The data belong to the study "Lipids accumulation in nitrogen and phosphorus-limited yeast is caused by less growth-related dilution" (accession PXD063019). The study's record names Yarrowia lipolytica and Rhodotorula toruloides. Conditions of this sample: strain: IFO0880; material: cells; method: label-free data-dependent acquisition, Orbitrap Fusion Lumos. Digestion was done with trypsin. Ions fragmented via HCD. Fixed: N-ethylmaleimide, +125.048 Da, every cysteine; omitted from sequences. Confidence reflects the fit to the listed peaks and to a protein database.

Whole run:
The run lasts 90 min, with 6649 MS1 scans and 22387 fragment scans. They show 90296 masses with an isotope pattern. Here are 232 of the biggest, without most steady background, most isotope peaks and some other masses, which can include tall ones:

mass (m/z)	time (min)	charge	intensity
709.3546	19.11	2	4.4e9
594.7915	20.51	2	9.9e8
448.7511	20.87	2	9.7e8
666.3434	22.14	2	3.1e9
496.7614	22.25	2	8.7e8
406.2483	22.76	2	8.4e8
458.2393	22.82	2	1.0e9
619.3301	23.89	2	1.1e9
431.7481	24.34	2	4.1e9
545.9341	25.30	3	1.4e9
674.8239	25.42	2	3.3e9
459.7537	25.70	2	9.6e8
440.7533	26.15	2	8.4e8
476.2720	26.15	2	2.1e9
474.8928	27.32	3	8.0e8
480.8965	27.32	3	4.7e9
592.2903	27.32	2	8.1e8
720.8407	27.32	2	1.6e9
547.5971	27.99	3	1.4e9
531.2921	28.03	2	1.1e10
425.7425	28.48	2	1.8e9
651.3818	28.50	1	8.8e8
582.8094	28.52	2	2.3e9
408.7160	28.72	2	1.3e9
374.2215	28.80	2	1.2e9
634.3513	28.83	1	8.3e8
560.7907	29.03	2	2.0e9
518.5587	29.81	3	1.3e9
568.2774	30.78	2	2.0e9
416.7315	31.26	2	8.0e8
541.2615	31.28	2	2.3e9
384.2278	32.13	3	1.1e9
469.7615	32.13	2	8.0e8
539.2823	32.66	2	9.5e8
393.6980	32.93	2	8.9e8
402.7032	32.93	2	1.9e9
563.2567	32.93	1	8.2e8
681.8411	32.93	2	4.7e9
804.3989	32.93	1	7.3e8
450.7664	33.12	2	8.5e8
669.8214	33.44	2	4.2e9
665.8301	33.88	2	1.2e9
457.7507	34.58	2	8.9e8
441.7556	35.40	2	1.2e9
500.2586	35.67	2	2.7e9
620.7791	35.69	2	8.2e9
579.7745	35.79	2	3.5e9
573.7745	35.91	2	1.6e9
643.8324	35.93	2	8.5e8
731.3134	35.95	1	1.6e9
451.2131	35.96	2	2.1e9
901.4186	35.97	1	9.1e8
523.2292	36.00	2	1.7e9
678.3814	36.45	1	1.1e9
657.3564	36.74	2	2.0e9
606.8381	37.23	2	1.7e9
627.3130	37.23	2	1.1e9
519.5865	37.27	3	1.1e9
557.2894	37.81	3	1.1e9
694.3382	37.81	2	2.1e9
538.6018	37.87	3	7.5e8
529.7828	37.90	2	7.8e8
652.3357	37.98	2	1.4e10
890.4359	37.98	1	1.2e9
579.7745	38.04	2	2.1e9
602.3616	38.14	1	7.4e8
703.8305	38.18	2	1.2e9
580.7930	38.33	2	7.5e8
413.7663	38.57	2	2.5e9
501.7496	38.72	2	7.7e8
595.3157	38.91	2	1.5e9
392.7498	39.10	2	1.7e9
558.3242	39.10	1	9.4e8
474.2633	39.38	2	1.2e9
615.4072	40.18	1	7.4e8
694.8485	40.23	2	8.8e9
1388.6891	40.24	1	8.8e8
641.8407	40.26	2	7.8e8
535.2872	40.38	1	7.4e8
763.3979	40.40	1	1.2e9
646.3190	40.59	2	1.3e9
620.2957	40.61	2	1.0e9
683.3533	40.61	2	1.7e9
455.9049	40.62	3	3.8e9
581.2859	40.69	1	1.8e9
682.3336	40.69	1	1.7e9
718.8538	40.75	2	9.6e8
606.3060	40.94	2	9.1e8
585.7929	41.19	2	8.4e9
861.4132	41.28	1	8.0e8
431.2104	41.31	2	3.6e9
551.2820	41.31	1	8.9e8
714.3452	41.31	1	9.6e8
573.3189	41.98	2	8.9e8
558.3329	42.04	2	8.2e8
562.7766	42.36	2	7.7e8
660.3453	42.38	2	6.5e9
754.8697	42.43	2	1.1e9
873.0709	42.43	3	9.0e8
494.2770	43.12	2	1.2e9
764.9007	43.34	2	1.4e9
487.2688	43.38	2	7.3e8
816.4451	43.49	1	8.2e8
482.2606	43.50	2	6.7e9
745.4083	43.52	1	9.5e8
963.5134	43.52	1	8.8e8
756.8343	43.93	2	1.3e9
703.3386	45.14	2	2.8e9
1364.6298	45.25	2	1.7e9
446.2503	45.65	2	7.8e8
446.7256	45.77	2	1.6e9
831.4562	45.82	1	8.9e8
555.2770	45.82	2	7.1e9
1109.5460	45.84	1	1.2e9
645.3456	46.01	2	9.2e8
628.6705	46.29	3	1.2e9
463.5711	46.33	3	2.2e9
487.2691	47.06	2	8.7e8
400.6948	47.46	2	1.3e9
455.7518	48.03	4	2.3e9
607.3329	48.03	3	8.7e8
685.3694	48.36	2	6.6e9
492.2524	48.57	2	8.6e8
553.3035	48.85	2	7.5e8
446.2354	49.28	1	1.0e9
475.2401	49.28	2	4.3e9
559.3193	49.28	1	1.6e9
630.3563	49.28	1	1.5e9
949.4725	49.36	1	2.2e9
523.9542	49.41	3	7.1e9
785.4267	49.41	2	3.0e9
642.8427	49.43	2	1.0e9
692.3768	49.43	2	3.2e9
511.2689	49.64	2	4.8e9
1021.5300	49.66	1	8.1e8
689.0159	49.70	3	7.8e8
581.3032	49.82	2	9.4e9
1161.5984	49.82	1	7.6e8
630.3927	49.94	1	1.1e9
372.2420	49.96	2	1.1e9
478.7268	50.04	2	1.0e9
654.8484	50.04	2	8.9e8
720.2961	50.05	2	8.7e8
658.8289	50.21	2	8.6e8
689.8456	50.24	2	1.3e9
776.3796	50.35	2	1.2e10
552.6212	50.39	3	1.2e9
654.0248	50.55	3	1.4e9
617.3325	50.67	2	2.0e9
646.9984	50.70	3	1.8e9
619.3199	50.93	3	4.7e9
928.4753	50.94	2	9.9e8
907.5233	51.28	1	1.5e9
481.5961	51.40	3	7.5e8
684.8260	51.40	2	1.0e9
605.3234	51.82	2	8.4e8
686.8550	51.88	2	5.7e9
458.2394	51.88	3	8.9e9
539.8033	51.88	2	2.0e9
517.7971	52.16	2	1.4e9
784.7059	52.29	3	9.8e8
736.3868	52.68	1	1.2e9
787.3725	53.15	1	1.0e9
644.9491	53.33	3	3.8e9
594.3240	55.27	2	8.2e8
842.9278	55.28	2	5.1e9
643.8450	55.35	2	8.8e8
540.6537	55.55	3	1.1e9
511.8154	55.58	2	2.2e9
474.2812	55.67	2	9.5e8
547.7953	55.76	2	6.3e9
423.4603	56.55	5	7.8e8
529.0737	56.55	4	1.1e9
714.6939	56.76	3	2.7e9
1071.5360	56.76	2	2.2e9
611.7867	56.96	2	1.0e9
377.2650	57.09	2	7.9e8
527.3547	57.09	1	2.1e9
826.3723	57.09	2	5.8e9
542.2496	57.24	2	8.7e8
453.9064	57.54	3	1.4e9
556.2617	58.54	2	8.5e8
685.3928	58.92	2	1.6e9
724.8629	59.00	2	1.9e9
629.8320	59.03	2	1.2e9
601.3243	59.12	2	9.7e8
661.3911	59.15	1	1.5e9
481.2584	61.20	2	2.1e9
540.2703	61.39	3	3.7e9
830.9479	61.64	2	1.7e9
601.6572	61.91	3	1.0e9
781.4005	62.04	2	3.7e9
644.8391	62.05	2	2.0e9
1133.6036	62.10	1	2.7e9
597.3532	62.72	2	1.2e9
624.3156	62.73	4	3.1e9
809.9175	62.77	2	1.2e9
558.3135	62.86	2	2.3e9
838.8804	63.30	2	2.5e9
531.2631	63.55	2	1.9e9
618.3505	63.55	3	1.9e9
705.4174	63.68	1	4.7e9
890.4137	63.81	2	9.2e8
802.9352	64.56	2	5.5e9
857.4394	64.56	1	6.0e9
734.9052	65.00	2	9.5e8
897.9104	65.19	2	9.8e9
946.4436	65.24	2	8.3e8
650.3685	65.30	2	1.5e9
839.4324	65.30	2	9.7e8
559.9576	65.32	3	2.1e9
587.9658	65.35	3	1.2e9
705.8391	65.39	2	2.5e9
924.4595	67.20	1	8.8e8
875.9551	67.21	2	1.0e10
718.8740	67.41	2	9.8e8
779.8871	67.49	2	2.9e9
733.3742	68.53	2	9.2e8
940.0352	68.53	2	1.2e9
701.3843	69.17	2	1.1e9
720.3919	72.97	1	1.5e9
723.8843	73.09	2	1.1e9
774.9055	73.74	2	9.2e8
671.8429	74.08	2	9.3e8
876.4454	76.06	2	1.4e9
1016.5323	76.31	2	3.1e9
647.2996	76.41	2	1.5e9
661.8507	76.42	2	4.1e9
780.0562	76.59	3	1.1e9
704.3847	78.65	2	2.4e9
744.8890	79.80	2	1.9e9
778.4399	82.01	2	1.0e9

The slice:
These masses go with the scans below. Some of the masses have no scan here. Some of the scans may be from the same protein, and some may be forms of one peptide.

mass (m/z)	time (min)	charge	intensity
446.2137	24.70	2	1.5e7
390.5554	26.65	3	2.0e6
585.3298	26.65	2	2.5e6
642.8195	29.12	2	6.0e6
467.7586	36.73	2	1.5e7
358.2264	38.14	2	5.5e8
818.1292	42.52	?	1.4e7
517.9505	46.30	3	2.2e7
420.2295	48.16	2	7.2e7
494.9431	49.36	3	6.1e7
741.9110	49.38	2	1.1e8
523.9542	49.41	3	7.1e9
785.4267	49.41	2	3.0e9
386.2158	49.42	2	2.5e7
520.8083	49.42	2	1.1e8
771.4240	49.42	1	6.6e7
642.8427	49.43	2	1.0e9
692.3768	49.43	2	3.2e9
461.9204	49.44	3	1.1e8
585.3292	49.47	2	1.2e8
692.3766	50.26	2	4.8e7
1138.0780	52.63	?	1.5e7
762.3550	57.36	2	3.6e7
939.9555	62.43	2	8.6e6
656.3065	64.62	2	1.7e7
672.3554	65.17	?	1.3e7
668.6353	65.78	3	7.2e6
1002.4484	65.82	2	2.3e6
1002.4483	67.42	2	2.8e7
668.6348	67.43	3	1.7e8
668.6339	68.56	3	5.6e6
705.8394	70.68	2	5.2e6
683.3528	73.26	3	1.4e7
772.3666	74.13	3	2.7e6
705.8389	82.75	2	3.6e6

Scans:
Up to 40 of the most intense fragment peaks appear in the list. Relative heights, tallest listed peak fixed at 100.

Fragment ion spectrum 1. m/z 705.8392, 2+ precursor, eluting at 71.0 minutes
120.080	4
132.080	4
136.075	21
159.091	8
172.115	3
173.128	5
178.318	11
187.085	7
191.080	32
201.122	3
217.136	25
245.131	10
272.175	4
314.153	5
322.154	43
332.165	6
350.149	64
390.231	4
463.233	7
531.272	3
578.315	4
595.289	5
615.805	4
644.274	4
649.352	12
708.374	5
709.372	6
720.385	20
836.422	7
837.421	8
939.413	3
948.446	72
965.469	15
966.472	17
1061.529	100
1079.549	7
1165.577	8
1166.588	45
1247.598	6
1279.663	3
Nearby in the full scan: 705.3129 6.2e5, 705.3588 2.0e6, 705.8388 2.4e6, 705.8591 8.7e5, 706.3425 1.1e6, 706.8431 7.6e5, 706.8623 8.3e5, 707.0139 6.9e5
Assignments: 1061.529 [y10], 948.446 [y9], 350.149 [b2], 322.154 [a2], 136.075 [immonium Y], 720.385 [y8], 649.352 [y7], 159.091 [immonium W], 463.233 [b3], 1247.598 [y11], 578.315 [y6], 390.231 [y4], 531.272 [y10^2+]
Candidates, best first:
1. YWLCAATSSGVK (confidence 0.99)
Protein: Putative CPC2 protein (AAT19DRAFT_9909, A0A2T0A1B8)

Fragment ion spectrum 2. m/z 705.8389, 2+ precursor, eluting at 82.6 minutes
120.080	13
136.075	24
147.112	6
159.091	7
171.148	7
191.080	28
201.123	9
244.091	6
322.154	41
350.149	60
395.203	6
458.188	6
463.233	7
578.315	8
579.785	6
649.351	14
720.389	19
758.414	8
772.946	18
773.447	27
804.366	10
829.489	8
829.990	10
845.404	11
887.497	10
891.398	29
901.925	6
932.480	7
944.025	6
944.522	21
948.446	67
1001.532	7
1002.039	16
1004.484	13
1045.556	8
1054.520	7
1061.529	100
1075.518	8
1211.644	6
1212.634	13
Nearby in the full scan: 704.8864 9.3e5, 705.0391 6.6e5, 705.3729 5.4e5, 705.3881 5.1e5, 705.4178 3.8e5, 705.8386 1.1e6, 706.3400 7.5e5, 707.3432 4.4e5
Same precursor as scan 1, but 12 min later. Shared peaks include scan 1's b2, b3, y6, y7, y8, y9 and y10.
Assignments: 1061.529 [y10], 948.446 [y9], 350.149 [b2], 322.154 [a2], 136.075 [immonium Y], 720.389 [y8], 649.351 [y7], 578.315 [y6], 159.091 [immonium W], 463.233 [b3], 147.112 [y1]
Candidates, best first:
1. YWLCAATSSGVK (confidence 0.99)
Protein: Putative CPC2 protein (AAT19DRAFT_9909, A0A2T0A1B8)

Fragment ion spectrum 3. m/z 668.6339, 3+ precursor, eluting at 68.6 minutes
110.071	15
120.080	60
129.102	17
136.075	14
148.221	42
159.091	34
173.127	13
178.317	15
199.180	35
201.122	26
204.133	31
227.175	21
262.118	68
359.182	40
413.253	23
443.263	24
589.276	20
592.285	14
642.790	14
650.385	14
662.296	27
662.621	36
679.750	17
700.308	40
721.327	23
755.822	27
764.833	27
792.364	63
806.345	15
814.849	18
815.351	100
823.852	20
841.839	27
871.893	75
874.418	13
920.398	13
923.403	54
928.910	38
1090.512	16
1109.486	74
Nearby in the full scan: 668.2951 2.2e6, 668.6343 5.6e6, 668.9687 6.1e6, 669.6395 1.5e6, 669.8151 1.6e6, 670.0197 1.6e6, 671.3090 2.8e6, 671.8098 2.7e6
Assignments: 815.351 [y13^2+], 871.893 [y14^2+], 262.118 [b2], 120.080 [immonium F], 700.308 [y11^2+], 928.910 [y15^2+], 662.621 [precursor-H2O^3+], 159.091 [immonium W], 755.822 [y12-H2O^2+], 764.833 [y12^2+], 589.276 [y4], 1090.512 [y8], 110.071 [immonium H], 806.345 [y13-H2O^2+], 642.790 [y10^2+], 920.398 [y15-NH3^2+], 874.418 [y6]
Candidates, best first:
1. FNITEDGHSEWVSCVR (confidence 0.99)
Protein: Putative CPC2 protein (AAT19DRAFT_9909, A0A2T0A1B8)

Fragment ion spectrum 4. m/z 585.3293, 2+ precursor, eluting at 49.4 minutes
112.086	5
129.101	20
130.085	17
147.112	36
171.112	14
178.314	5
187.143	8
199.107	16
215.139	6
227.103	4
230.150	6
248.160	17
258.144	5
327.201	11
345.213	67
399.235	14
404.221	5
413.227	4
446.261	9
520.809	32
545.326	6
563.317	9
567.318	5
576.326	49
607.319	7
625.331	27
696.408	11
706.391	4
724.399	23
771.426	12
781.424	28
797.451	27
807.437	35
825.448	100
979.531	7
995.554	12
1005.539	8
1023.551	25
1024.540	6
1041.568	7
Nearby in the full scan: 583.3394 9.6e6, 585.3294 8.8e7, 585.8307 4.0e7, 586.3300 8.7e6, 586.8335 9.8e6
Assignments: 825.448 [b7], 345.213 [y3], 576.326 [precursor-H2O^2+], 147.112 [y1], 807.437 [b7-H2O], 520.809 [y9^2+], 797.451 [a7], 625.331 [b5], 1023.551 [b9], 724.399 [b6], 129.101 [y1-H2O], 130.085 [y1-NH3], 248.160 [y2], 199.107 [internal-TP], 171.112 [internal-TP-CO], 399.235 [b3], 995.554 [a9], 771.426 [y7], 327.201 [y3-H2O], 696.408 [a6], 446.261 [y4], 1005.539 [b9-H2O], 607.319 [b5-H2O], 545.326 [y5], 215.139 [a2], 230.150 [y2-H2O], 404.221 [b7-H2O^2+], 112.086 [immonium R-NH3], 227.103 [internal-PE], 413.227 [b7^2+], 706.391 [b6-H2O]
Candidates, best first:
1. EIRPEVTPTK (confidence 0.99)
Protein: Putative CPC2 protein (AAT19DRAFT_9909, A0A2T0A1B8)

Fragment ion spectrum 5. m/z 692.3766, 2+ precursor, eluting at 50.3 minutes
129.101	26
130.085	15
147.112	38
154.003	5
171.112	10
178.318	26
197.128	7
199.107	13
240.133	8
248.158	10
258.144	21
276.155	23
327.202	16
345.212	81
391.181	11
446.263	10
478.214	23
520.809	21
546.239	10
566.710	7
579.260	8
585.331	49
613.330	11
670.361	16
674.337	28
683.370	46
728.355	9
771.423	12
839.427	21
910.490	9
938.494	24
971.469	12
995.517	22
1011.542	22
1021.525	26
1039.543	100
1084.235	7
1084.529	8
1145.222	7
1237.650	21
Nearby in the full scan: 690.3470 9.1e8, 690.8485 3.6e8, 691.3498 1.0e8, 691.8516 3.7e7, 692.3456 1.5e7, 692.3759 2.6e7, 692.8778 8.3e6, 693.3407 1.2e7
Compared with scan 4, this peptide measures about 214.09 Da heavier. The peaks in common include that scan's y1, y2, y3, y4, y7 and y9^2+. Shifted by that mass: that scan's b3 to 613.330 (b5 here), b5 to 839.427 (b7 here), b6 to 938.494 (b8 here), b7 to 1039.543 (b9 here), b9 to 1237.650 (b11 here).
Assignments: 1039.543 [b9], 345.212 [y3], 585.331 [y10^2+], 683.370 [precursor-H2O^2+], 147.112 [y1], 1021.525 [b9-H2O], 129.101 [y1-H2O], 938.494 [b8], 1011.542 [a9], 520.809 [y9^2+], 839.427 [b7], 1237.650 [b11], 327.202 [y3-H2O], 130.085 [y1-NH3], 199.107 [internal-TP], 771.423 [y7], 613.330 [b5], 248.158 [y2], 171.112 [internal-TP-CO], 446.263 [y4], 910.490 [y8-NH3]
Candidates, best first:
1. VDEIRPEVTPTK (confidence 0.99)
Protein: Putative CPC2 protein (AAT19DRAFT_9909, A0A2T0A1B8)

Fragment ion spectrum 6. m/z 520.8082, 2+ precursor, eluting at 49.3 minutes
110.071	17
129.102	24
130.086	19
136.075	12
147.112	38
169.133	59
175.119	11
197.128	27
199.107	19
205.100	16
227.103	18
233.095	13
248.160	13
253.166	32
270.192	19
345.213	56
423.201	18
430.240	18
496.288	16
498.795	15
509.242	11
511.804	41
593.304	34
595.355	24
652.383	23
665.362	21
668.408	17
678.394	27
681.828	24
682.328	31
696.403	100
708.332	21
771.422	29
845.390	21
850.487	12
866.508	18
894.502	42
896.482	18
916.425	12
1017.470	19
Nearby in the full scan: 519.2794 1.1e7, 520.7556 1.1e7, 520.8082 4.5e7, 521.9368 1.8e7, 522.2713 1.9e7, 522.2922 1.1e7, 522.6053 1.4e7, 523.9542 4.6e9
Relative to scan 4, this peptide measures about 129.04 Da lighter. Recurring here: that scan's y1, y2, y3 and y7. Shifted by that mass: scan 4's b3 to 270.192 (b2 here), b5 to 496.288 (b4 here), b6 to 595.355 (b5 here), b7 to 696.403 (b6 here), b9 to 894.502 (b8 here).
Assignments: 696.403 [b6], 345.213 [y3], 894.502 [b8], 511.804 [precursor-H2O^2+], 147.112 [y1], 253.166 [b2-NH3], 771.422 [y7], 678.394 [b6-H2O], 595.355 [b5], 129.102 [y1-H2O], 130.086 [y1-NH3], 199.107 [internal-TP], 270.192 [b2], 866.508 [a8], 227.103 [internal-PE], 668.408 [a6], 496.288 [b4], 248.160 [y2]
Candidates, best first:
1. IRPEVTPTK (confidence 0.99)
Protein: Putative CPC2 protein (AAT19DRAFT_9909, A0A2T0A1B8)

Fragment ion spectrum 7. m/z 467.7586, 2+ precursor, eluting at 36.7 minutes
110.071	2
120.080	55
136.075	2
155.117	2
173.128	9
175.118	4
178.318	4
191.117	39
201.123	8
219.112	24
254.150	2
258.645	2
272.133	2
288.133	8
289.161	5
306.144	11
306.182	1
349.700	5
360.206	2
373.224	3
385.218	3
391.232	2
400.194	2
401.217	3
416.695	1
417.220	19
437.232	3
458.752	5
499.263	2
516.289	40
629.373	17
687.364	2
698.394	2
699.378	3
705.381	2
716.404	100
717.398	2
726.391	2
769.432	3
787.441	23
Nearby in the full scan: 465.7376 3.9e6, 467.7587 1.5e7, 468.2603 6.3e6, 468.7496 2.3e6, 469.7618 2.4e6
Assignments: 716.404 [y6], 120.080 [immonium F], 516.289 [y4], 191.117 [a2], 219.112 [b2], 787.441 [y7], 417.220 [y3], 629.373 [y5], 306.144 [b3], 173.128 [internal-SL-CO], 288.133 [b3-H2O], 201.123 [internal-SL], 458.752 [precursor-H2O^2+], 289.161 [y2], 349.700 [y6-H2O^2+], 175.118 [y1], 401.217 [b4-H2O], 385.218 [y7-H2O^2+], 769.432 [y7-H2O], 699.378 [y6-NH3], 698.394 [y6-H2O], 499.263 [y4-NH3], 400.194 [y3-NH3], 258.645 [y4^2+], 272.133 [y2-NH3]
Candidates, best first:
1. FASLVQNR (confidence 0.99)
Protein: BY PROTMAP: gi|472580335|gb|EMS18145.1| nucleosome assembly protein 1-like 1 [Rhodosporidium toruloides NP11] gi|647398398|emb|CDR42257.1| RHTO0S06e11760g2_1 [Rhodosporidium toruloides] (FGENESH: predicted gene_3.653, A0A0K3CGQ9)

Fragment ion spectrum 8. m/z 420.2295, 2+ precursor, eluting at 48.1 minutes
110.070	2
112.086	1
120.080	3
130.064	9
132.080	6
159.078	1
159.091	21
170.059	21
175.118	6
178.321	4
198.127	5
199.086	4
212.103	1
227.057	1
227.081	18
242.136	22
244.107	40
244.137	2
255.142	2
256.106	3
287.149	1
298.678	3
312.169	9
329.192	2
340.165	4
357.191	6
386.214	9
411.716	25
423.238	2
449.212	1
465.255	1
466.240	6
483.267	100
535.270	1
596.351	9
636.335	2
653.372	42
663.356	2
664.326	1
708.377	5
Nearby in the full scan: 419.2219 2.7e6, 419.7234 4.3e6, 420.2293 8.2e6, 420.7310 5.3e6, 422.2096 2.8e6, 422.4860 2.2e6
Assignments: 483.267 [y5], 653.372 [y7], 244.107 [b2], 411.716 [precursor-NH3^2+], 242.136 [y5^2+], 159.091 [immonium W], 312.169 [y3-NH3], 596.351 [y6], 386.214 [y4], 175.118 [y1], 466.240 [y5-NH3], 357.191 [b3], 298.678 [y6^2+], 255.142 [y2-NH3], 329.192 [y3], 112.086 [immonium R-NH3], 212.103 [internal-PGG]
Candidates, best first:
1. WGLPGGPR (confidence 0.99)
Protein: BY PROTMAP: gi|472584504|gb|EMS22098.1| histone deacetylase complex subunit SAP18 [Rhodosporidium toruloides NP11] gi|647395155|emb|CDR36371.1| RHTO0S02e01222g1_1 [Rhodosporidium toruloides] (FGENESH: predicted gene_17.112, A0A0K3CQX6)

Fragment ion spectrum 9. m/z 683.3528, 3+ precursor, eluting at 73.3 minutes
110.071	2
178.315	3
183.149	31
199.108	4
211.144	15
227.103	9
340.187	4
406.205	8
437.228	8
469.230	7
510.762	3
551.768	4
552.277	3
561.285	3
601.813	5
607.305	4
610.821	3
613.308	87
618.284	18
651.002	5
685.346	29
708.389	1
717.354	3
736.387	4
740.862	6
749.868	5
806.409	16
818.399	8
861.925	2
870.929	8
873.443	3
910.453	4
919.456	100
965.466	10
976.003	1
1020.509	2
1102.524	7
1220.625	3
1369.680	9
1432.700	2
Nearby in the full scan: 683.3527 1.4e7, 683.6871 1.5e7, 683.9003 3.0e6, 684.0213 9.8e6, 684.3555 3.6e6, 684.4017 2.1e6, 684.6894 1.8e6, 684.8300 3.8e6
Assignments: 919.456 [y17^2+], 613.308 [y17^3+], 183.149 [a2], 685.346 [y13^2+], 618.284 [y6], 806.409 [y15^2+], 211.144 [b2], 965.466 [y9], 227.103 [internal-PE], 1369.680 [y13], 870.929 [y16^2+], 818.399 [y8], 406.205 [y4], 469.230 [internal-PEIE], 1102.524 [y10], 740.862 [y14-H2O^2+], 749.868 [y14^2+], 651.002 [y18^3+], 340.187 [internal-LPE], 551.768 [y10^2+], 910.453 [y17-H2O^2+], 199.108 [internal-PE-CO], 717.354 [y7], 110.071 [immonium H], 861.925 [y16-H2O^2+], 976.003 [y18^2+]
Candidates, best first:
1. PLPEIEPGIHFTVPDGSSR (confidence 0.99)
Protein: Cryptic loci regulator 2 N-terminal domain-containing protein (FGENESH: predicted gene_3.245, A0A0K3CAM8)

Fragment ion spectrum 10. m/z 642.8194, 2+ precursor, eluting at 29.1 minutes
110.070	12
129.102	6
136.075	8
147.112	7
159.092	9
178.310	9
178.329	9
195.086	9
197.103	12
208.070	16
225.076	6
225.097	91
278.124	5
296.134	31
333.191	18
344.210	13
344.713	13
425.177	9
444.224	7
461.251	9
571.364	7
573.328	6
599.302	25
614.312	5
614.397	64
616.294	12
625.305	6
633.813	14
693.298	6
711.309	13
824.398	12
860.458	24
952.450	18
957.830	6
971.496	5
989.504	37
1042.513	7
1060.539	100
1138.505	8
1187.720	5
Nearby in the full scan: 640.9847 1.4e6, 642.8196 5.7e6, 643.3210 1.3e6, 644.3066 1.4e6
Assignments: 1060.539 [y9], 225.097 [b2], 989.504 [y8], 296.134 [b3], 599.302 [y10^2+], 860.458 [y7], 333.191 [y2], 952.450 [b9], 633.813 [precursor-H2O^2+], 711.309 [b7], 824.398 [b8], 197.103 [a2], 110.070 [immonium H], 425.177 [b4], 159.092 [immonium W], 461.251 [y3], 147.112 [y1], 444.224 [y3-NH3], 1042.513 [y9-H2O], 693.298 [b7-H2O], 129.102 [y1-H2O], 278.124 [b3-H2O], 971.496 [y8-H2O]
Candidates, best first:
1. SHAEGTQIQWK (confidence 0.99)
Protein: BY PROTMAP: gi|472580335|gb|EMS18145.1| nucleosome assembly protein 1-like 1 [Rhodosporidium toruloides NP11] gi|647398398|emb|CDR42257.1| RHTO0S06e11760g2_1 [Rhodosporidium toruloides] (FGENESH: predicted gene_3.653, A0A0K3CGQ9)

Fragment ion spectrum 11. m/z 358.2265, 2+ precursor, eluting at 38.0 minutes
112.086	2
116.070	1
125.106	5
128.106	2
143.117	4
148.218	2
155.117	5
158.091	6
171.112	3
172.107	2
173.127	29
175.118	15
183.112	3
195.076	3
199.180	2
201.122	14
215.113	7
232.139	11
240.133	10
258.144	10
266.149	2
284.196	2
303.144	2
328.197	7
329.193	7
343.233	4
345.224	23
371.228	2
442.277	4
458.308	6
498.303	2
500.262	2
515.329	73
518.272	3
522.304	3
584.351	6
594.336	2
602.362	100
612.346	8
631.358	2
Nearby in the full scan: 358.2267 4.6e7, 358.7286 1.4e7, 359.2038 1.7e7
Assignments: 602.362 [y6], 515.329 [y5], 173.127 [a2], 345.224 [y3], 175.118 [y1], 201.122 [b2], 232.139 [y2], 240.133 [b3-H2O], 258.144 [b3], 215.113 [y2-NH3], 328.197 [y3-NH3], 584.351 [y6-H2O], 458.308 [y4], 158.091 [y1-NH3], 143.117 [internal-GL-CO], 343.233 [a4], 183.112 [b2-H2O], 171.112 [internal-GL], 498.303 [y5-NH3], 371.228 [b4], 112.086 [immonium R-NH3], 284.196 [internal-GLI]
Candidates, best first:
1. LSGLIGR (confidence 0.75)
2. LSGLLGR (confidence 0.20)
These differ only by I and L, which have the same mass.
Protein: BY PROTMAP: gi|472580335|gb|EMS18145.1| nucleosome assembly protein 1-like 1 [Rhodosporidium toruloides NP11] gi|647398398|emb|CDR42257.1| RHTO0S06e11760g2_1 [Rhodosporidium toruloides] (FGENESH: predicted gene_3.653, A0A0K3CGQ9)

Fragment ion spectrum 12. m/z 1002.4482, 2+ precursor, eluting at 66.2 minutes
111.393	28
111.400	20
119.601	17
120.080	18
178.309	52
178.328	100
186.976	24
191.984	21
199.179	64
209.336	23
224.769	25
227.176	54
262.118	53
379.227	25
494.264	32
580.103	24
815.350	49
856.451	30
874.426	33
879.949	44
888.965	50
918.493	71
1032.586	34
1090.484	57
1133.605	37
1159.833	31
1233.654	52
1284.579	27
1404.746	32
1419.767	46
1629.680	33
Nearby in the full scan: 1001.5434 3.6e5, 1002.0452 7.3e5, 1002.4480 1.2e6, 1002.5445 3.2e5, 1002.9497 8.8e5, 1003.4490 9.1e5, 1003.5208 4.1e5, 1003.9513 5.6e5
Same neutral mass as scan 3, in a different charge state, but 2 min earlier. Recurring here: scan 3's b2, y6 and y13^2+.
Assignments: 1090.484 [y8], 262.118 [b2], 815.350 [y13^2+], 874.426 [y6], 1629.680 [y13], 1284.579 [y10], 120.080 [immonium F]
Candidates, best first:
1. FNITEDGHSEWVSCVR (confidence 0.90)
Protein: Putative CPC2 protein (AAT19DRAFT_9909, A0A2T0A1B8)

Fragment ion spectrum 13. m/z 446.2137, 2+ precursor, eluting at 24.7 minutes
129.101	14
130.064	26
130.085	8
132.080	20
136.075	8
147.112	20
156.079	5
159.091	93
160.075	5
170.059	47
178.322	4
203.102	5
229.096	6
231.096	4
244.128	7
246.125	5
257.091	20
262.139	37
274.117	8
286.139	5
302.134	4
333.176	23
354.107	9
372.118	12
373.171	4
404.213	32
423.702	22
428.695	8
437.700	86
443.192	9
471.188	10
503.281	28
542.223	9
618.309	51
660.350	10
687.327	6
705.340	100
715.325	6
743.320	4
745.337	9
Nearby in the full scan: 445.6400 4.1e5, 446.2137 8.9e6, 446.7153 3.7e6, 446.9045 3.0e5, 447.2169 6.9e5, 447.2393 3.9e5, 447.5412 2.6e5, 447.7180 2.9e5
Assignments: 705.340 [y7], 159.091 [immonium W], 437.700 [precursor-NH3^2+], 618.309 [y6], 262.139 [y2], 404.213 [y4], 503.281 [y5], 333.176 [y3], 147.112 [y1], 129.101 [y1-H2O], 274.117 [b2], 130.085 [y1-NH3], 244.128 [y2-H2O], 687.327 [y7-H2O], 246.125 [a2], 286.139 [internal-DVA], 373.171 [internal-SDVA], 302.134 [internal-SDV]
Candidates, best first:
1. WSDVAADK (confidence 0.99)
Protein: Kinase phosphorylation domain protein (Rt10032_c03g1635, A0A511KB56)

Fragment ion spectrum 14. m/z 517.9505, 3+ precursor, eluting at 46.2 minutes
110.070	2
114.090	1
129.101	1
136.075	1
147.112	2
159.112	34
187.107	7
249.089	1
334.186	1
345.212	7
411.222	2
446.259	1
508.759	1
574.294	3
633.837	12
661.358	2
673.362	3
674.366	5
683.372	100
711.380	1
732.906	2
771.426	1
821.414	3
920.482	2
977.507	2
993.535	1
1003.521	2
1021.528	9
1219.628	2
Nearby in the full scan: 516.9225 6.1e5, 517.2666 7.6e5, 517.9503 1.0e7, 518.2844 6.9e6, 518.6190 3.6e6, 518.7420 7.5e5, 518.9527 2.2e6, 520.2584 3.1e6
Relative to scan 5, the neutral mass is about 168.09 Da heavier. The peaks in common include scan 5's y1, y3, y4 and y7.
Assignments: 683.372 [y12^2+], 159.112 [a2], 633.837 [y11^2+], 187.107 [b2], 345.212 [y3], 674.366 [y6], 732.906 [y13^2+], 147.112 [y1], 129.101 [y1-H2O], 446.259 [y4], 771.426 [y7]
Candidates, best first:
1. SVVD(-18.01)EIRPEVTPTK (confidence 0.55)
2. SVVDE(-18.01)IRPEVTPTK (confidence 0.30)
The site of the modification is ambiguous.
Protein: Putative CPC2 protein (AAT19DRAFT_9909, A0A2T0A1B8)

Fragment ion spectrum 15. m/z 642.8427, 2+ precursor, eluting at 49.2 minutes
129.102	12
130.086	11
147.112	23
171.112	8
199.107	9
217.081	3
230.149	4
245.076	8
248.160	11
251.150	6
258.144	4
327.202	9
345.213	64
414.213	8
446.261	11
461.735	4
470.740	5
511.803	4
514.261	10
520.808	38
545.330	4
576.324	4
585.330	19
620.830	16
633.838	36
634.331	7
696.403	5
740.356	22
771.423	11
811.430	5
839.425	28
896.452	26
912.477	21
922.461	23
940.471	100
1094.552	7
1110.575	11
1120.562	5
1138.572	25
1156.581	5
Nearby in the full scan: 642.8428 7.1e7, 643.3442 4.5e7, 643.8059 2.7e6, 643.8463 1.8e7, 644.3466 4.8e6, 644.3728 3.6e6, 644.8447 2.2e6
Relative to scan 5, the neutral mass is about 99.07 Da lighter. The peaks in common include scan 5's y1, y2, y3, y4, y7, y9^2+ and y10^2+. Moved by the same mass: scan 5's b5 to 514.261 (b4 here), b7 to 740.356 (b6 here), b8 to 839.425 (b7 here), b9 to 940.471 (b8 here), b11 to 1138.572 (b10 here).
Assignments: 940.471 [b8], 345.213 [y3], 520.808 [y9^2+], 633.838 [precursor-H2O^2+], 839.425 [b7], 1138.572 [b10], 922.461 [b8-H2O], 147.112 [y1], 740.356 [b6], 912.477 [a8], 585.330 [y10^2+], 129.102 [y1-H2O], 771.423 [y7], 130.086 [y1-NH3], 446.261 [y4], 1110.575 [a10], 248.160 [y2], 514.261 [b4], 199.107 [internal-TP], 327.202 [y3-H2O], 245.076 [b2], 171.112 [internal-TP-CO], 634.331 [precursor-NH3^2+], 470.740 [b8^2+], 811.430 [a7], 1120.562 [b10-H2O], 461.735 [b8-H2O^2+], 545.330 [y5], 230.149 [y2-H2O], 511.803 [y9-H2O^2+], 576.324 [y10-H2O^2+], 217.081 [a2]
Candidates, best first:
1. DEIRPEVTPTK (confidence 0.99)
Protein: Putative CPC2 protein (AAT19DRAFT_9909, A0A2T0A1B8)

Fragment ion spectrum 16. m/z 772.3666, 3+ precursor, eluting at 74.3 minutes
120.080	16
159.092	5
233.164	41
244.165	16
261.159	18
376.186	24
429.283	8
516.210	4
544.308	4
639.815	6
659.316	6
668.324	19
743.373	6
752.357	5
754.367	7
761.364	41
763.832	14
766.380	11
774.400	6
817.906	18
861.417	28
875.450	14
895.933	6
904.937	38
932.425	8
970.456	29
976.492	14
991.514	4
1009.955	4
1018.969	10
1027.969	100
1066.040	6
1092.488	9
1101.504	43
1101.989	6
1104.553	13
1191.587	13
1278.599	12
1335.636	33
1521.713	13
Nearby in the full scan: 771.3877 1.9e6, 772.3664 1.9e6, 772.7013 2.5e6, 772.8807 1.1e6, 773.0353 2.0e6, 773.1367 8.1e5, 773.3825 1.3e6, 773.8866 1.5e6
Assignments: 1027.969 [y20^2+], 1101.504 [y21^2+], 233.164 [a2], 761.364 [y15^2+], 904.937 [y18^2+], 1335.636 [y14], 970.456 [y19^2+], 861.417 [y17^2+], 376.186 [b3], 668.324 [y14^2+], 817.906 [y16^2+], 261.159 [b2], 120.080 [immonium F], 244.165 [y2], 976.492 [y9], 875.450 [y8], 1521.713 [y15], 1104.553 [y11], 1191.587 [y12], 1018.969 [y20-H2O^2+], 1092.488 [y21-H2O^2+], 429.283 [y4], 774.400 [y7], 639.815 [y13^2+], 659.316 [y14-H2O^2+], 895.933 [y18-H2O^2+], 159.092 [immonium W], 752.357 [y15-H2O^2+], 544.308 [y5]
Candidates, best first:
1. IFDMSSLWGSSGATTTEDGKPK (confidence 0.99)
Protein: BY PROTMAP: gi|472581542|gb|EMS19276.1| DDHD domain containing protein [Rhodosporidium toruloides NP11] gi|647397005|emb|CDR39772.1| RHTO0S04e09120g1_1 [Rhodosporidium toruloides] (FGENESH: predicted gene_1.368, A0A0K3C754)

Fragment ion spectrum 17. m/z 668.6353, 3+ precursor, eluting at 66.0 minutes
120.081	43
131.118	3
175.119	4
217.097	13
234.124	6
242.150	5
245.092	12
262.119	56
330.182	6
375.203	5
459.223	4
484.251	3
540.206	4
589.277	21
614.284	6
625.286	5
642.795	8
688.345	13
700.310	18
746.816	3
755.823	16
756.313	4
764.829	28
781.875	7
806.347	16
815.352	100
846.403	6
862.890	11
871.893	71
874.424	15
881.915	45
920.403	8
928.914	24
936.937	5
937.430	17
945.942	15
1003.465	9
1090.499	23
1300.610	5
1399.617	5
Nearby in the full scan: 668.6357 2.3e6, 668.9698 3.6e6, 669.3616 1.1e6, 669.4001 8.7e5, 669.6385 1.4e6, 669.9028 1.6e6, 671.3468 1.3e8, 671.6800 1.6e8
Same neutral mass as scan 12, in a different charge state and at about the same time. Recurring here: scan 12's b2, y6, y8 and y13^2+.
Assignments: 815.352 [y13^2+], 871.893 [y14^2+], 262.119 [b2], 120.081 [immonium F], 764.829 [y12^2+], 928.914 [y15^2+], 1090.499 [y8], 589.277 [y4], 700.310 [y11^2+], 755.823 [y12-H2O^2+], 806.347 [y13-H2O^2+], 874.424 [y6], 688.345 [y5], 245.092 [b2-NH3], 862.890 [y14-H2O^2+], 1003.465 [y7], 642.795 [y10^2+], 920.403 [y15-NH3^2+], 234.124 [a2], 614.284 [y9^2+], 375.203 [b3], 1399.617 [y11], 459.223 [b4-NH3], 175.119 [y1], 756.313 [y12-NH3^2+]
Candidates, best first:
1. FNITEDGHSEWVSCVR (confidence 0.99)
Protein: Putative CPC2 protein (AAT19DRAFT_9909, A0A2T0A1B8)

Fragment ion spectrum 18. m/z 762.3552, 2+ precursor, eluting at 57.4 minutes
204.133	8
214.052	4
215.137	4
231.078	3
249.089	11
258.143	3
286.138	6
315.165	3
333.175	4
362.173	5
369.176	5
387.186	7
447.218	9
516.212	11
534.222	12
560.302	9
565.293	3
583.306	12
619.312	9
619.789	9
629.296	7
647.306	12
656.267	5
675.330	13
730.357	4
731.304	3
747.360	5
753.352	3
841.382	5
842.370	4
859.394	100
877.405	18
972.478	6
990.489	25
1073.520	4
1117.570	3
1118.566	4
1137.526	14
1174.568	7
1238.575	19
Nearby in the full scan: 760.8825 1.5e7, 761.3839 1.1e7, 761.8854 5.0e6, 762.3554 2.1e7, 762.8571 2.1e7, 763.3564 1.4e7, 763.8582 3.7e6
Assignments: 859.394 [y7-H2O], 990.489 [y8], 1238.575 [y10], 877.405 [y7], 1137.526 [y9], 675.330 [y6], 583.306 [b6-CH4SO], 647.306 [b6], 534.222 [b5], 516.212 [b5-H2O], 249.089 [internal-TM(+15.99)], 619.312 [a6], 447.218 [y4], 619.789 [y10^2+], 560.302 [y5], 204.133 [y2], 1174.568 [y10-CH4SO], 387.186 [b4], 629.296 [b6-H2O], 972.478 [y8-H2O], 286.138 [b3], 369.176 [b4-H2O], 362.173 [internal-ITM(+15.99)], 1073.520 [y9-CH4SO], 215.137 [internal-IT], 730.357 [precursor-CH4SO^2+], 333.175 [y3], 315.165 [y3-H2O], 753.352 [precursor-H2O^2+], 258.143 [a3], 231.078 [internal-TM(+15.99)-H2O]
Candidates, best first:
1. DGITM(+15.99)LW(+15.99)DLNEGK (confidence 0.90)
Protein: Putative CPC2 protein (AAT19DRAFT_9909, A0A2T0A1B8)

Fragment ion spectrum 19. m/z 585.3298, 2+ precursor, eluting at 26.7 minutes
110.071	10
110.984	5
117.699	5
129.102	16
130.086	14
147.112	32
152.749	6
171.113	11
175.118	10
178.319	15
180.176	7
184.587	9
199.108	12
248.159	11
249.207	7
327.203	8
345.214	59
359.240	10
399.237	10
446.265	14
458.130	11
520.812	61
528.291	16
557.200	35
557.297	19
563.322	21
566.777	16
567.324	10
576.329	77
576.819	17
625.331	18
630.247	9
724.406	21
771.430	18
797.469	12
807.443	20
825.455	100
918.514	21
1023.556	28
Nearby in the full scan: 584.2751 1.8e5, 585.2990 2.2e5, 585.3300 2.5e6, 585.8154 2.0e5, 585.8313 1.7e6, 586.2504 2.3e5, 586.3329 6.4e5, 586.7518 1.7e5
The same precursor as scan 4, but 23 min earlier. The peaks in common include that scan's b7, b9, y1, y2, y3, y4, y7 and y9^2+.
Assignments: 825.455 [b7], 576.329 [precursor-H2O^2+], 520.812 [y9^2+], 345.214 [y3], 147.112 [y1], 1023.556 [b9], 724.406 [b6], 807.443 [b7-H2O], 771.430 [y7], 625.331 [b5], 576.819 [precursor-NH3^2+], 129.102 [y1-H2O], 130.086 [y1-NH3], 446.265 [y4], 199.108 [internal-TP], 248.159 [y2], 171.113 [internal-TP-CO], 399.237 [b3], 327.203 [y3-H2O]
Candidates, best first:
1. EIRPEVTPTK (confidence 0.99)
Protein: Putative CPC2 protein (AAT19DRAFT_9909, A0A2T0A1B8)

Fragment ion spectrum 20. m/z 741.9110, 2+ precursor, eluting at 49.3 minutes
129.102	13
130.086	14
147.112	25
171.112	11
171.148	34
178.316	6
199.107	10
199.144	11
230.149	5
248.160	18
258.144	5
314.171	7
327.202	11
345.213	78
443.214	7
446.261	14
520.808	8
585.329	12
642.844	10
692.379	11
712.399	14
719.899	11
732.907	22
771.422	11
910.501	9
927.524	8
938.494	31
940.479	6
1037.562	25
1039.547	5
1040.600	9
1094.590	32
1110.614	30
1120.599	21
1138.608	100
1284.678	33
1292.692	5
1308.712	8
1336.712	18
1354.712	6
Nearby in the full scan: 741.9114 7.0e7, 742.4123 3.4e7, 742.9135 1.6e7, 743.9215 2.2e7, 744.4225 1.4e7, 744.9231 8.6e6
Against scan 5, this peptide measures about 99.07 Da heavier. Shared peaks include that scan's y1, y2, y3, y4, y7, y9^2+ and y10^2+. Moved by the same mass: that scan's b5 to 712.399 (b6 here), b7 to 938.494 (b8 here), b8 to 1037.562 (b9 here), b9 to 1138.608 (b10 here), b11 to 1336.712 (b12 here).
Assignments: 1138.608 [b10], 345.213 [y3], 171.148 [a2], 1284.678 [y11], 938.494 [b8], 1110.614 [a10], 1037.562 [b9], 147.112 [y1], 732.907 [precursor-H2O^2+], 1120.599 [b10-H2O], 1336.712 [b12], 248.160 [y2], 712.399 [b6], 130.086 [y1-NH3], 446.261 [y4], 129.102 [y1-H2O], 585.329 [y10^2+], 771.422 [y7], 327.202 [y3-H2O], 199.144 [b2], 171.112 [internal-TP-CO], 692.379 [y12^2+], 199.107 [internal-TP], 642.844 [y11^2+], 1040.600 [y9], 910.501 [y8-NH3], 520.808 [y9^2+], 927.524 [y8], 1308.712 [a12], 314.171 [b3], 443.214 [b4], 230.149 [y2-H2O]
Candidates, best first:
1. VVDEIRPEVTPTK (confidence 0.99)
Protein: Putative CPC2 protein (AAT19DRAFT_9909, A0A2T0A1B8)

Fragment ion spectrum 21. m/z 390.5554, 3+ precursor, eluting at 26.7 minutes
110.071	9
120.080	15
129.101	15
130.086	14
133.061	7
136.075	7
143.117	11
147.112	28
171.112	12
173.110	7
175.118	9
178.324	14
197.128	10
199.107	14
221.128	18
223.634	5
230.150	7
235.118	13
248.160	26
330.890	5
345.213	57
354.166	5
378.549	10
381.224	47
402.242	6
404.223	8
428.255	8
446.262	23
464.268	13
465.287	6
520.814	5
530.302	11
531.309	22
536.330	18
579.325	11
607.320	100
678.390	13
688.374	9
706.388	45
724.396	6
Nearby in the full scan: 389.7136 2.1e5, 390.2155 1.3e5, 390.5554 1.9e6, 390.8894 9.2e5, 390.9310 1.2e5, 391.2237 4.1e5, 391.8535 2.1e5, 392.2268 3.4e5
Same neutral mass as scan 4, in a different charge state, but 23 min earlier. Shared peaks include scan 4's b6, y1, y2, y3, y4 and y9^2+.
Assignments: 607.320 [b5-H2O], 345.213 [y3], 381.224 [b3-H2O], 706.388 [b6-H2O], 147.112 [y1], 248.160 [y2], 446.262 [y4], 129.101 [y1-H2O], 199.107 [internal-TP], 130.086 [y1-NH3], 464.268 [y8^2+], 171.112 [internal-TP-CO], 428.255 [y4-H2O], 404.223 [b7-H2O^2+], 173.110 [y3^2+], 230.150 [y2-H2O], 724.396 [b6], 223.634 [y4^2+], 520.814 [y9^2+]
Candidates, best first:
1. EIRPEVTPTK (confidence 0.99)
Protein: Putative CPC2 protein (AAT19DRAFT_9909, A0A2T0A1B8)

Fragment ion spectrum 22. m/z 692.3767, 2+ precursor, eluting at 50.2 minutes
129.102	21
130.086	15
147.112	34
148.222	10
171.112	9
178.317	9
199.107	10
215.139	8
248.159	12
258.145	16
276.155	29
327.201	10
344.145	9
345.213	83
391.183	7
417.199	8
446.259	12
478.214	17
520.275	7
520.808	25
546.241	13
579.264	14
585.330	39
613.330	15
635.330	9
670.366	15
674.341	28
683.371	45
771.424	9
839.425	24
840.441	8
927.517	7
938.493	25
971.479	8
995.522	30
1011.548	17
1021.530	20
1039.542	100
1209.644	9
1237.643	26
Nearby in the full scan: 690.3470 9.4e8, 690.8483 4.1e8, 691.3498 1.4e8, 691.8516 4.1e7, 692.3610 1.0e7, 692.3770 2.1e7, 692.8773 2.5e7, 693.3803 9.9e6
The same precursor as scan 5 and at about the same time. Shared peaks include scan 5's b11, y1, y2, y3, y4, y7, y9^2+ and y10^2+.
Assignments: 1039.542 [b9], 345.213 [y3], 683.371 [precursor-H2O^2+], 585.330 [y10^2+], 147.112 [y1], 1237.643 [b11], 520.808 [y9^2+], 938.493 [b8], 839.425 [b7], 129.102 [y1-H2O], 1021.530 [b9-H2O], 1011.548 [a9], 130.086 [y1-NH3], 613.330 [b5], 446.259 [y4], 248.159 [y2], 327.201 [y3-H2O], 199.107 [internal-TP], 771.424 [y7], 344.145 [b3], 1209.644 [a11], 171.112 [internal-TP-CO], 520.275 [b9^2+], 927.517 [y8]
Candidates, best first:
1. VDEIRPEVTPTK (confidence 0.99)
Protein: Putative CPC2 protein (AAT19DRAFT_9909, A0A2T0A1B8)

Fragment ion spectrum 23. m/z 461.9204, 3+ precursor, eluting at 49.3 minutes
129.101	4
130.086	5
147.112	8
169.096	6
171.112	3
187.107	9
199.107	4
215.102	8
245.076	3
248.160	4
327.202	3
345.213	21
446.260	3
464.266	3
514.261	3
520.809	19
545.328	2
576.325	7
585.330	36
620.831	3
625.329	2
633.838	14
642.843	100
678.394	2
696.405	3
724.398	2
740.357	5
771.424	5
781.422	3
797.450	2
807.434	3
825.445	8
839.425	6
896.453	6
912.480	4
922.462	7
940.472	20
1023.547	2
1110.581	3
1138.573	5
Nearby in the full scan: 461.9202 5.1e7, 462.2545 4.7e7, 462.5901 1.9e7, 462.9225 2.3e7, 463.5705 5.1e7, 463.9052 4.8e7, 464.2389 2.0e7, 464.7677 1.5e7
The same neutral mass as scan 22, at another charge. The peaks in common include scan 22's b7, y1, y2, y3, y4, y7, y9^2+ and y10^2+.
Assignments: 642.843 [y11^2+], 585.330 [y10^2+], 345.213 [y3], 520.809 [y9^2+], 633.838 [y11-H2O^2+], 187.107 [a2], 147.112 [y1], 215.102 [b2], 576.325 [y10-H2O^2+], 839.425 [b7], 771.424 [y7], 130.086 [y1-NH3], 129.101 [y1-H2O], 248.160 [y2], 199.107 [internal-TP], 446.260 [y4], 464.266 [y8^2+], 171.112 [internal-TP-CO], 327.202 [y3-H2O], 514.261 [internal-DEIR], 245.076 [internal-DE], 545.328 [y5]
Candidates, best first:
1. VDEIRPEVTPTK (confidence 0.99)
Protein: Putative CPC2 protein (AAT19DRAFT_9909, A0A2T0A1B8)

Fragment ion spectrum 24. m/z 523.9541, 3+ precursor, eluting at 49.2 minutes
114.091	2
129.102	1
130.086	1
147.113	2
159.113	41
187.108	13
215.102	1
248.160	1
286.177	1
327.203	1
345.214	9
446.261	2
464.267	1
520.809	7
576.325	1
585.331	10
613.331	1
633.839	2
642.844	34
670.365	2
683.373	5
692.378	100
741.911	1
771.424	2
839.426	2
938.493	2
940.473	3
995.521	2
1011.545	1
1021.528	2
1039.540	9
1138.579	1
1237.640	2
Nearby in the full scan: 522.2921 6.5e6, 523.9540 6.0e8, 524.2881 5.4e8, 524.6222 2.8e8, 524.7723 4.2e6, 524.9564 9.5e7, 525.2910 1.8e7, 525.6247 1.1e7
Compared with scan 20, the neutral mass is about 87.03 Da heavier. The peaks in common include scan 20's y2, y3, y4, y7, y9^2+, y10^2+, y11^2+ and y12^2+. Moved by the same mass: scan 20's b2 to 286.177 (b3 here).
Assignments: 692.378 [y12^2+], 159.113 [a2], 642.844 [y11^2+], 187.108 [b2], 585.331 [y10^2+], 345.214 [y3], 520.809 [y9^2+], 683.373 [y12-H2O^2+], 147.113 [y1], 771.424 [y7], 446.261 [y4], 633.839 [y11-H2O^2+], 613.331 [b11^2+], 741.911 [y13^2+], 129.102 [y1-H2O], 327.203 [y3-H2O], 215.102 [internal-VD], 576.325 [y10-H2O^2+], 464.267 [y8^2+], 286.177 [b3], 130.086 [y1-NH3], 248.160 [y2]
Candidates, best first:
1. SVVDEIRPEVTPTK (confidence 0.99)
Protein: Putative CPC2 protein (AAT19DRAFT_9909, A0A2T0A1B8)

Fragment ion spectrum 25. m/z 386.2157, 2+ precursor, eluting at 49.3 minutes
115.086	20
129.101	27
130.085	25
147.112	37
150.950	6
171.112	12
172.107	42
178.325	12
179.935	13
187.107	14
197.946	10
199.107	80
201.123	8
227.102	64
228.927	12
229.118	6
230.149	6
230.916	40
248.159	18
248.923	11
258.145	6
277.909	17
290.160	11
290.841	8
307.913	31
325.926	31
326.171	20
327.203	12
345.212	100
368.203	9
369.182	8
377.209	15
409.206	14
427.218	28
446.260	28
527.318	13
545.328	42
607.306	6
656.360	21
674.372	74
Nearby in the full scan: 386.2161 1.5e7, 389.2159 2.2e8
Relative to scan 6, this peptide measures about 269.19 Da lighter. Shared peaks include that scan's y1, y2 and y3. Shifted by that mass: that scan's b4 to 227.102 (b2 here), b5 to 326.171 (b3 here), b6 to 427.218 (b4 here).
Assignments: 345.212 [y3], 199.107 [a2], 674.372 [y6], 227.102 [b2], 545.328 [y5], 147.112 [y1], 427.218 [b4], 446.260 [y4], 129.101 [y1-H2O], 130.085 [y1-NH3], 656.360 [y6-H2O], 326.171 [b3], 248.159 [y2], 377.209 [precursor-H2O^2+], 409.206 [b4-H2O], 527.318 [y5-H2O], 327.203 [y3-H2O], 201.123 [internal-VT], 607.306 [b6-H2O], 230.149 [y2-H2O], 229.118 [internal-EV]
Candidates, best first:
1. PEVTPTK (confidence 0.99)
Protein: Putative CPC2 protein (AAT19DRAFT_9909, A0A2T0A1B8)

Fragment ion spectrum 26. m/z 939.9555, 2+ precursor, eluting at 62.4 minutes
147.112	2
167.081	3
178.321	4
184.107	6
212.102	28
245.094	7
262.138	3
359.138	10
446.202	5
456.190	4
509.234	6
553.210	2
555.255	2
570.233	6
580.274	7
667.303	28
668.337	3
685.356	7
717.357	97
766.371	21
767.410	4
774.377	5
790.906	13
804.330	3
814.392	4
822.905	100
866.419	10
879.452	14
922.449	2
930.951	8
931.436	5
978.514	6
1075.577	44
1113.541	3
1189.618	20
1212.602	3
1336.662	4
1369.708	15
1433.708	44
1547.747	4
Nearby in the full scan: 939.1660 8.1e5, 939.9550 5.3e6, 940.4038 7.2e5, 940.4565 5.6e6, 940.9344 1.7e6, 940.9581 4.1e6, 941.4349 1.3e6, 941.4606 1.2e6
Assignments: 822.905 [y15^2+], 717.357 [y13^2+], 1433.708 [y13], 1075.577 [y10], 667.303 [y6], 212.102 [internal-PN], 766.371 [y7], 1189.618 [y11], 1369.708 [y13-CH4SO], 879.452 [y8], 790.906 [y15-CH4SO^2+], 359.138 [internal-NPM(+15.99)], 866.419 [y16^2+], 930.951 [precursor-H2O^2+], 245.094 [internal-PM(+15.99)], 580.274 [y5], 685.356 [y13-CH4SO^2+], 509.234 [y4], 570.233 [internal-PNPM(+15.99)N], 978.514 [y9], 184.107 [internal-PN-CO], 931.436 [precursor-NH3^2+], 774.377 [y14^2+], 446.202 [b4], 1547.747 [y14], 456.190 [internal-PNPM(+15.99)], 814.392 [y15-NH3^2+], 1336.662 [y12], 668.337 [internal-PM(+15.99)NPVI], 262.138 [y2], 804.330 [b7], 1212.602 [b11], 1113.541 [b10], 555.255 [internal-PM(+15.99)NPV], 147.112 [y1]
Candidates, best first:
1. FSPNPM(+15.99)NPVIVSAGW(+3.99)DK (confidence 0.85)
Protein: Putative CPC2 protein (AAT19DRAFT_9909, A0A2T0A1B8)

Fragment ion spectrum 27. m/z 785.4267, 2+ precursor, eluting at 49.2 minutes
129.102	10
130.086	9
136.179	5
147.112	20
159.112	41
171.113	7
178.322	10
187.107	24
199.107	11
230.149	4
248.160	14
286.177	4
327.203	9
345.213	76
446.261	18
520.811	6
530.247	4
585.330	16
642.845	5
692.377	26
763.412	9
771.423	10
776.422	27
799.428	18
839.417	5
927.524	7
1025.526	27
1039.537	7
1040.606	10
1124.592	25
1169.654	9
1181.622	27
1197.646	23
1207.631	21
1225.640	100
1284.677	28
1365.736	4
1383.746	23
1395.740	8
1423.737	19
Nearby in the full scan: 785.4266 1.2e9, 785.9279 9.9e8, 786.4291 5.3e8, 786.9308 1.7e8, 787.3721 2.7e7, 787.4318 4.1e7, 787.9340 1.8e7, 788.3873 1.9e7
Same neutral mass as scan 24, at another charge and at about the same time. Shared peaks include that scan's y2, y3, y4, y7, y9^2+, y10^2+, y11^2+ and y12^2+.
Assignments: 1225.640 [b11], 345.213 [y3], 159.112 [a2], 1284.677 [y11], 1025.526 [b9], 776.422 [precursor-H2O^2+], 692.377 [y12^2+], 1124.592 [b10], 187.107 [b2], 1197.646 [a11], 1383.746 [y12], 1207.631 [b11-H2O], 147.112 [y1], 1423.737 [b13], 799.428 [b7], 446.261 [y4], 585.330 [y10^2+], 248.160 [y2], 199.107 [internal-TP], 771.423 [y7], 1040.606 [y9], 129.102 [y1-H2O], 1169.654 [y10], 130.086 [y1-NH3], 327.203 [y3-H2O], 1395.740 [a13], 927.524 [y8], 171.113 [internal-TP-CO], 520.811 [y9^2+], 642.845 [y11^2+], 230.149 [y2-H2O], 1365.736 [y12-H2O], 530.247 [b5], 286.177 [b3]
Candidates, best first:
1. SVVDEIRPEVTPTK (confidence 0.99)
Protein: Putative CPC2 protein (AAT19DRAFT_9909, A0A2T0A1B8)

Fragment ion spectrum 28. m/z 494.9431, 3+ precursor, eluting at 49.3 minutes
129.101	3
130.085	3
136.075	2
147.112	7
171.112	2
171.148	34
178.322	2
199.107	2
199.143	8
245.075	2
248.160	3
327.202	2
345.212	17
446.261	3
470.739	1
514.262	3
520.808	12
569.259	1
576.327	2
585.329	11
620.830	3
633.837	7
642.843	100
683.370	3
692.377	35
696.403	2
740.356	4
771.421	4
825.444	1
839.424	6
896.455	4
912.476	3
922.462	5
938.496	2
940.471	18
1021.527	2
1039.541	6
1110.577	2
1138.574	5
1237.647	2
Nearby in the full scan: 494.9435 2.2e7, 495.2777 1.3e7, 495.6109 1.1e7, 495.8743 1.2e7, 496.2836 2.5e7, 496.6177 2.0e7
Same neutral mass as scan 20, at another charge and at about the same time. Recurring here: that scan's y2, y3, y4, y7, y9^2+, y10^2+, y11^2+ and y12^2+.
Assignments: 642.843 [y11^2+], 692.377 [y12^2+], 171.148 [a2], 345.212 [y3], 520.808 [y9^2+], 585.329 [y10^2+], 199.143 [b2], 633.837 [y11-H2O^2+], 147.112 [y1], 771.421 [y7], 129.101 [y1-H2O], 683.370 [y12-H2O^2+], 248.160 [y2], 130.085 [y1-NH3], 514.262 [internal-DEIR], 446.261 [y4], 199.107 [internal-TP], 171.112 [internal-TP-CO], 938.496 [b8], 327.202 [y3-H2O], 576.327 [y10-H2O^2+], 245.075 [internal-DE]
Candidates, best first:
1. VVDEIRPEVTPTK (confidence 0.99)
Protein: Putative CPC2 protein (AAT19DRAFT_9909, A0A2T0A1B8)

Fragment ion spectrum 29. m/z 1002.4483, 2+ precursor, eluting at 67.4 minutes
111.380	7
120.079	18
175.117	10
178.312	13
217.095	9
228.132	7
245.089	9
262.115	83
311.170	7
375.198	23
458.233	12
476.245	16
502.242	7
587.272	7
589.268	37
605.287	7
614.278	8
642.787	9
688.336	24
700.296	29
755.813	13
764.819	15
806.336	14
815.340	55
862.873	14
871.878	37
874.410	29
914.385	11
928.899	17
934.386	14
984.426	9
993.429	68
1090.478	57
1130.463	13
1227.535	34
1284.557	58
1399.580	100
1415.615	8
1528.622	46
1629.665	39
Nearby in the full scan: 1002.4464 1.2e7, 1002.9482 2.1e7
Same precursor as scan 12. Recurring here: scan 12's b2, y6, y8, y10, y13 and y13^2+.
Assignments: 1399.580 [y11], 262.115 [b2], 993.429 [precursor-H2O^2+], 1284.557 [y10], 1090.478 [y8], 815.340 [y13^2+], 1528.622 [y12], 1629.665 [y13], 589.268 [y4], 871.878 [y14^2+], 1227.535 [y9], 874.410 [y6], 700.296 [y11^2+], 688.336 [y5], 375.198 [b3], 120.079 [immonium F], 928.899 [y15^2+], 476.245 [b4], 764.819 [y12^2+], 862.873 [y14-H2O^2+], 806.336 [y13-H2O^2+], 1130.463 [b10], 755.813 [y12-H2O^2+], 458.233 [b4-H2O], 914.385 [b8], 175.117 [y1], 245.089 [b2-NH3], 642.787 [y10^2+], 1415.615 [b12], 614.278 [y9^2+], 502.242 [y3], 605.287 [b5], 228.132 [internal-NI], 587.272 [b5-H2O]
Candidates, best first:
1. FNITEDGHSEWVSCVR (confidence 0.99)
Protein: Putative CPC2 protein (AAT19DRAFT_9909, A0A2T0A1B8)

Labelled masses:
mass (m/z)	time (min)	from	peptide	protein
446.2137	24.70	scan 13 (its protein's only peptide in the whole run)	WSDVAADK	Kinase phosphorylation domain protein (A0A511KB56) (rests on one peptide)
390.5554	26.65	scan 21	EIRPEVTPTK	Putative CPC2 protein (A0A2T0A1B8)
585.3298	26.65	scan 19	EIRPEVTPTK	Putative CPC2 protein (A0A2T0A1B8)
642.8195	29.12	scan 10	SHAEGTQIQWK	BY PROTMAP: gi|472580335|gb|EMS18145.1| nucleosome assembly protein 1-like 1 [Rhodosporidium toruloides NP11] gi|647398398|emb|CDR42257.1| RHTO0S06e11760g2_1 [Rhodosporidium toruloides] (A0A0K3CGQ9)
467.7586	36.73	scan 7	FASLVQNR	BY PROTMAP: gi|472580335|gb|EMS18145.1| nucleosome assembly protein 1-like 1 [Rhodosporidium toruloides NP11] gi|647398398|emb|CDR42257.1| RHTO0S06e11760g2_1 [Rhodosporidium toruloides] (A0A0K3CGQ9)
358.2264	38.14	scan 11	LSGLIGR (I or L uncertain)	BY PROTMAP: gi|472580335|gb|EMS18145.1| nucleosome assembly protein 1-like 1 [Rhodosporidium toruloides NP11] gi|647398398|emb|CDR42257.1| RHTO0S06e11760g2_1 [Rhodosporidium toruloides] (A0A0K3CGQ9)
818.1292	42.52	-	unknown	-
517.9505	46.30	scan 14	SVVD(-18.01)EIRPEVTPTK (site uncertain)	Putative CPC2 protein (A0A2T0A1B8)
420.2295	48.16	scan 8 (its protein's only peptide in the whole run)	WGLPGGPR	BY PROTMAP: gi|472584504|gb|EMS22098.1| histone deacetylase complex subunit SAP18 [Rhodosporidium toruloides NP11] gi|647395155|emb|CDR36371.1| RHTO0S02e01222g1_1 [Rhodosporidium toruloides] (A0A0K3CQX6) (rests on one peptide)
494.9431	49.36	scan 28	VVDEIRPEVTPTK	Putative CPC2 protein (A0A2T0A1B8)
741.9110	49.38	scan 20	VVDEIRPEVTPTK	Putative CPC2 protein (A0A2T0A1B8)
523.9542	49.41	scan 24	SVVDEIRPEVTPTK	Putative CPC2 protein (A0A2T0A1B8)
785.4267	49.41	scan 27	SVVDEIRPEVTPTK	Putative CPC2 protein (A0A2T0A1B8)
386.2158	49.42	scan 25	PEVTPTK	Putative CPC2 protein (A0A2T0A1B8)
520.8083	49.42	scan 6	IRPEVTPTK	Putative CPC2 protein (A0A2T0A1B8)
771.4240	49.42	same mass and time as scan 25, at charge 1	PEVTPTK	Putative CPC2 protein (A0A2T0A1B8)
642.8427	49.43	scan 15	DEIRPEVTPTK	Putative CPC2 protein (A0A2T0A1B8)
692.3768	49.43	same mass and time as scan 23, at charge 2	VDEIRPEVTPTK	Putative CPC2 protein (A0A2T0A1B8)
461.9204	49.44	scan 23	VDEIRPEVTPTK	Putative CPC2 protein (A0A2T0A1B8)
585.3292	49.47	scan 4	EIRPEVTPTK	Putative CPC2 protein (A0A2T0A1B8)
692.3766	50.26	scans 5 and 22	VDEIRPEVTPTK	Putative CPC2 protein (A0A2T0A1B8)
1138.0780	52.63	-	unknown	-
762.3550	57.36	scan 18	DGITM(+15.99)LW(+15.99)DLNEGK	Putative CPC2 protein (A0A2T0A1B8)
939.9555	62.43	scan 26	FSPNPM(+15.99)NPVIVSAGW(+3.99)DK	Putative CPC2 protein (A0A2T0A1B8)
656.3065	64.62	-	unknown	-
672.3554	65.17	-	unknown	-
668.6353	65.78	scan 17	FNITEDGHSEWVSCVR	Putative CPC2 protein (A0A2T0A1B8)
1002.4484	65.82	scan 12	FNITEDGHSEWVSCVR	Putative CPC2 protein (A0A2T0A1B8)
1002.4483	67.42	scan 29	FNITEDGHSEWVSCVR	Putative CPC2 protein (A0A2T0A1B8)
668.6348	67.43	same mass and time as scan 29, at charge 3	FNITEDGHSEWVSCVR	Putative CPC2 protein (A0A2T0A1B8)
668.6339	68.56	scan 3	FNITEDGHSEWVSCVR	Putative CPC2 protein (A0A2T0A1B8)
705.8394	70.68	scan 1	YWLCAATSSGVK	Putative CPC2 protein (A0A2T0A1B8)
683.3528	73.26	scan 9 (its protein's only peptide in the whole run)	PLPEIEPGIHFTVPDGSSR	Cryptic loci regulator 2 N-terminal domain-containing protein (A0A0K3CAM8) (rests on one peptide)
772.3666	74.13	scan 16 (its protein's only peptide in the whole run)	IFDMSSLWGSSGATTTEDGKPK	BY PROTMAP: gi|472581542|gb|EMS19276.1| DDHD domain containing protein [Rhodosporidium toruloides NP11] gi|647397005|emb|CDR39772.1| RHTO0S04e09120g1_1 [Rhodosporidium toruloides] (A0A0K3C754) (rests on one peptide)
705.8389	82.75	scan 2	YWLCAATSSGVK	Putative CPC2 protein (A0A2T0A1B8)

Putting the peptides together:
- Scans 1, 2, 3, 4, 5, 6, 12, 14, 15, 17, 18, 19, 20, 21, 22, 23, 24, 25, 26, 27, 28 and 29: 11 peptides of Putative CPC2 protein (AAT19DRAFT_9909, A0A2T0A1B8). These scans cover residues 140-172, 213-225, 246-257 and 265-278 of its 313 residues.
- Scans 7, 10 and 11: 3 peptides of BY PROTMAP: gi|472580335|gb|EMS18145.1| nucleosome assembly protein 1-like 1 [Rhodosporidium toruloides NP11] gi|647398398|emb|CDR42257.1| RHTO0S06e11760g2_1 [Rhodosporidium toruloides] (FGENESH: predicted gene_3.653, A0A0K3CGQ9). These scans cover residues 72-86 and 286-296 of its 436 residues.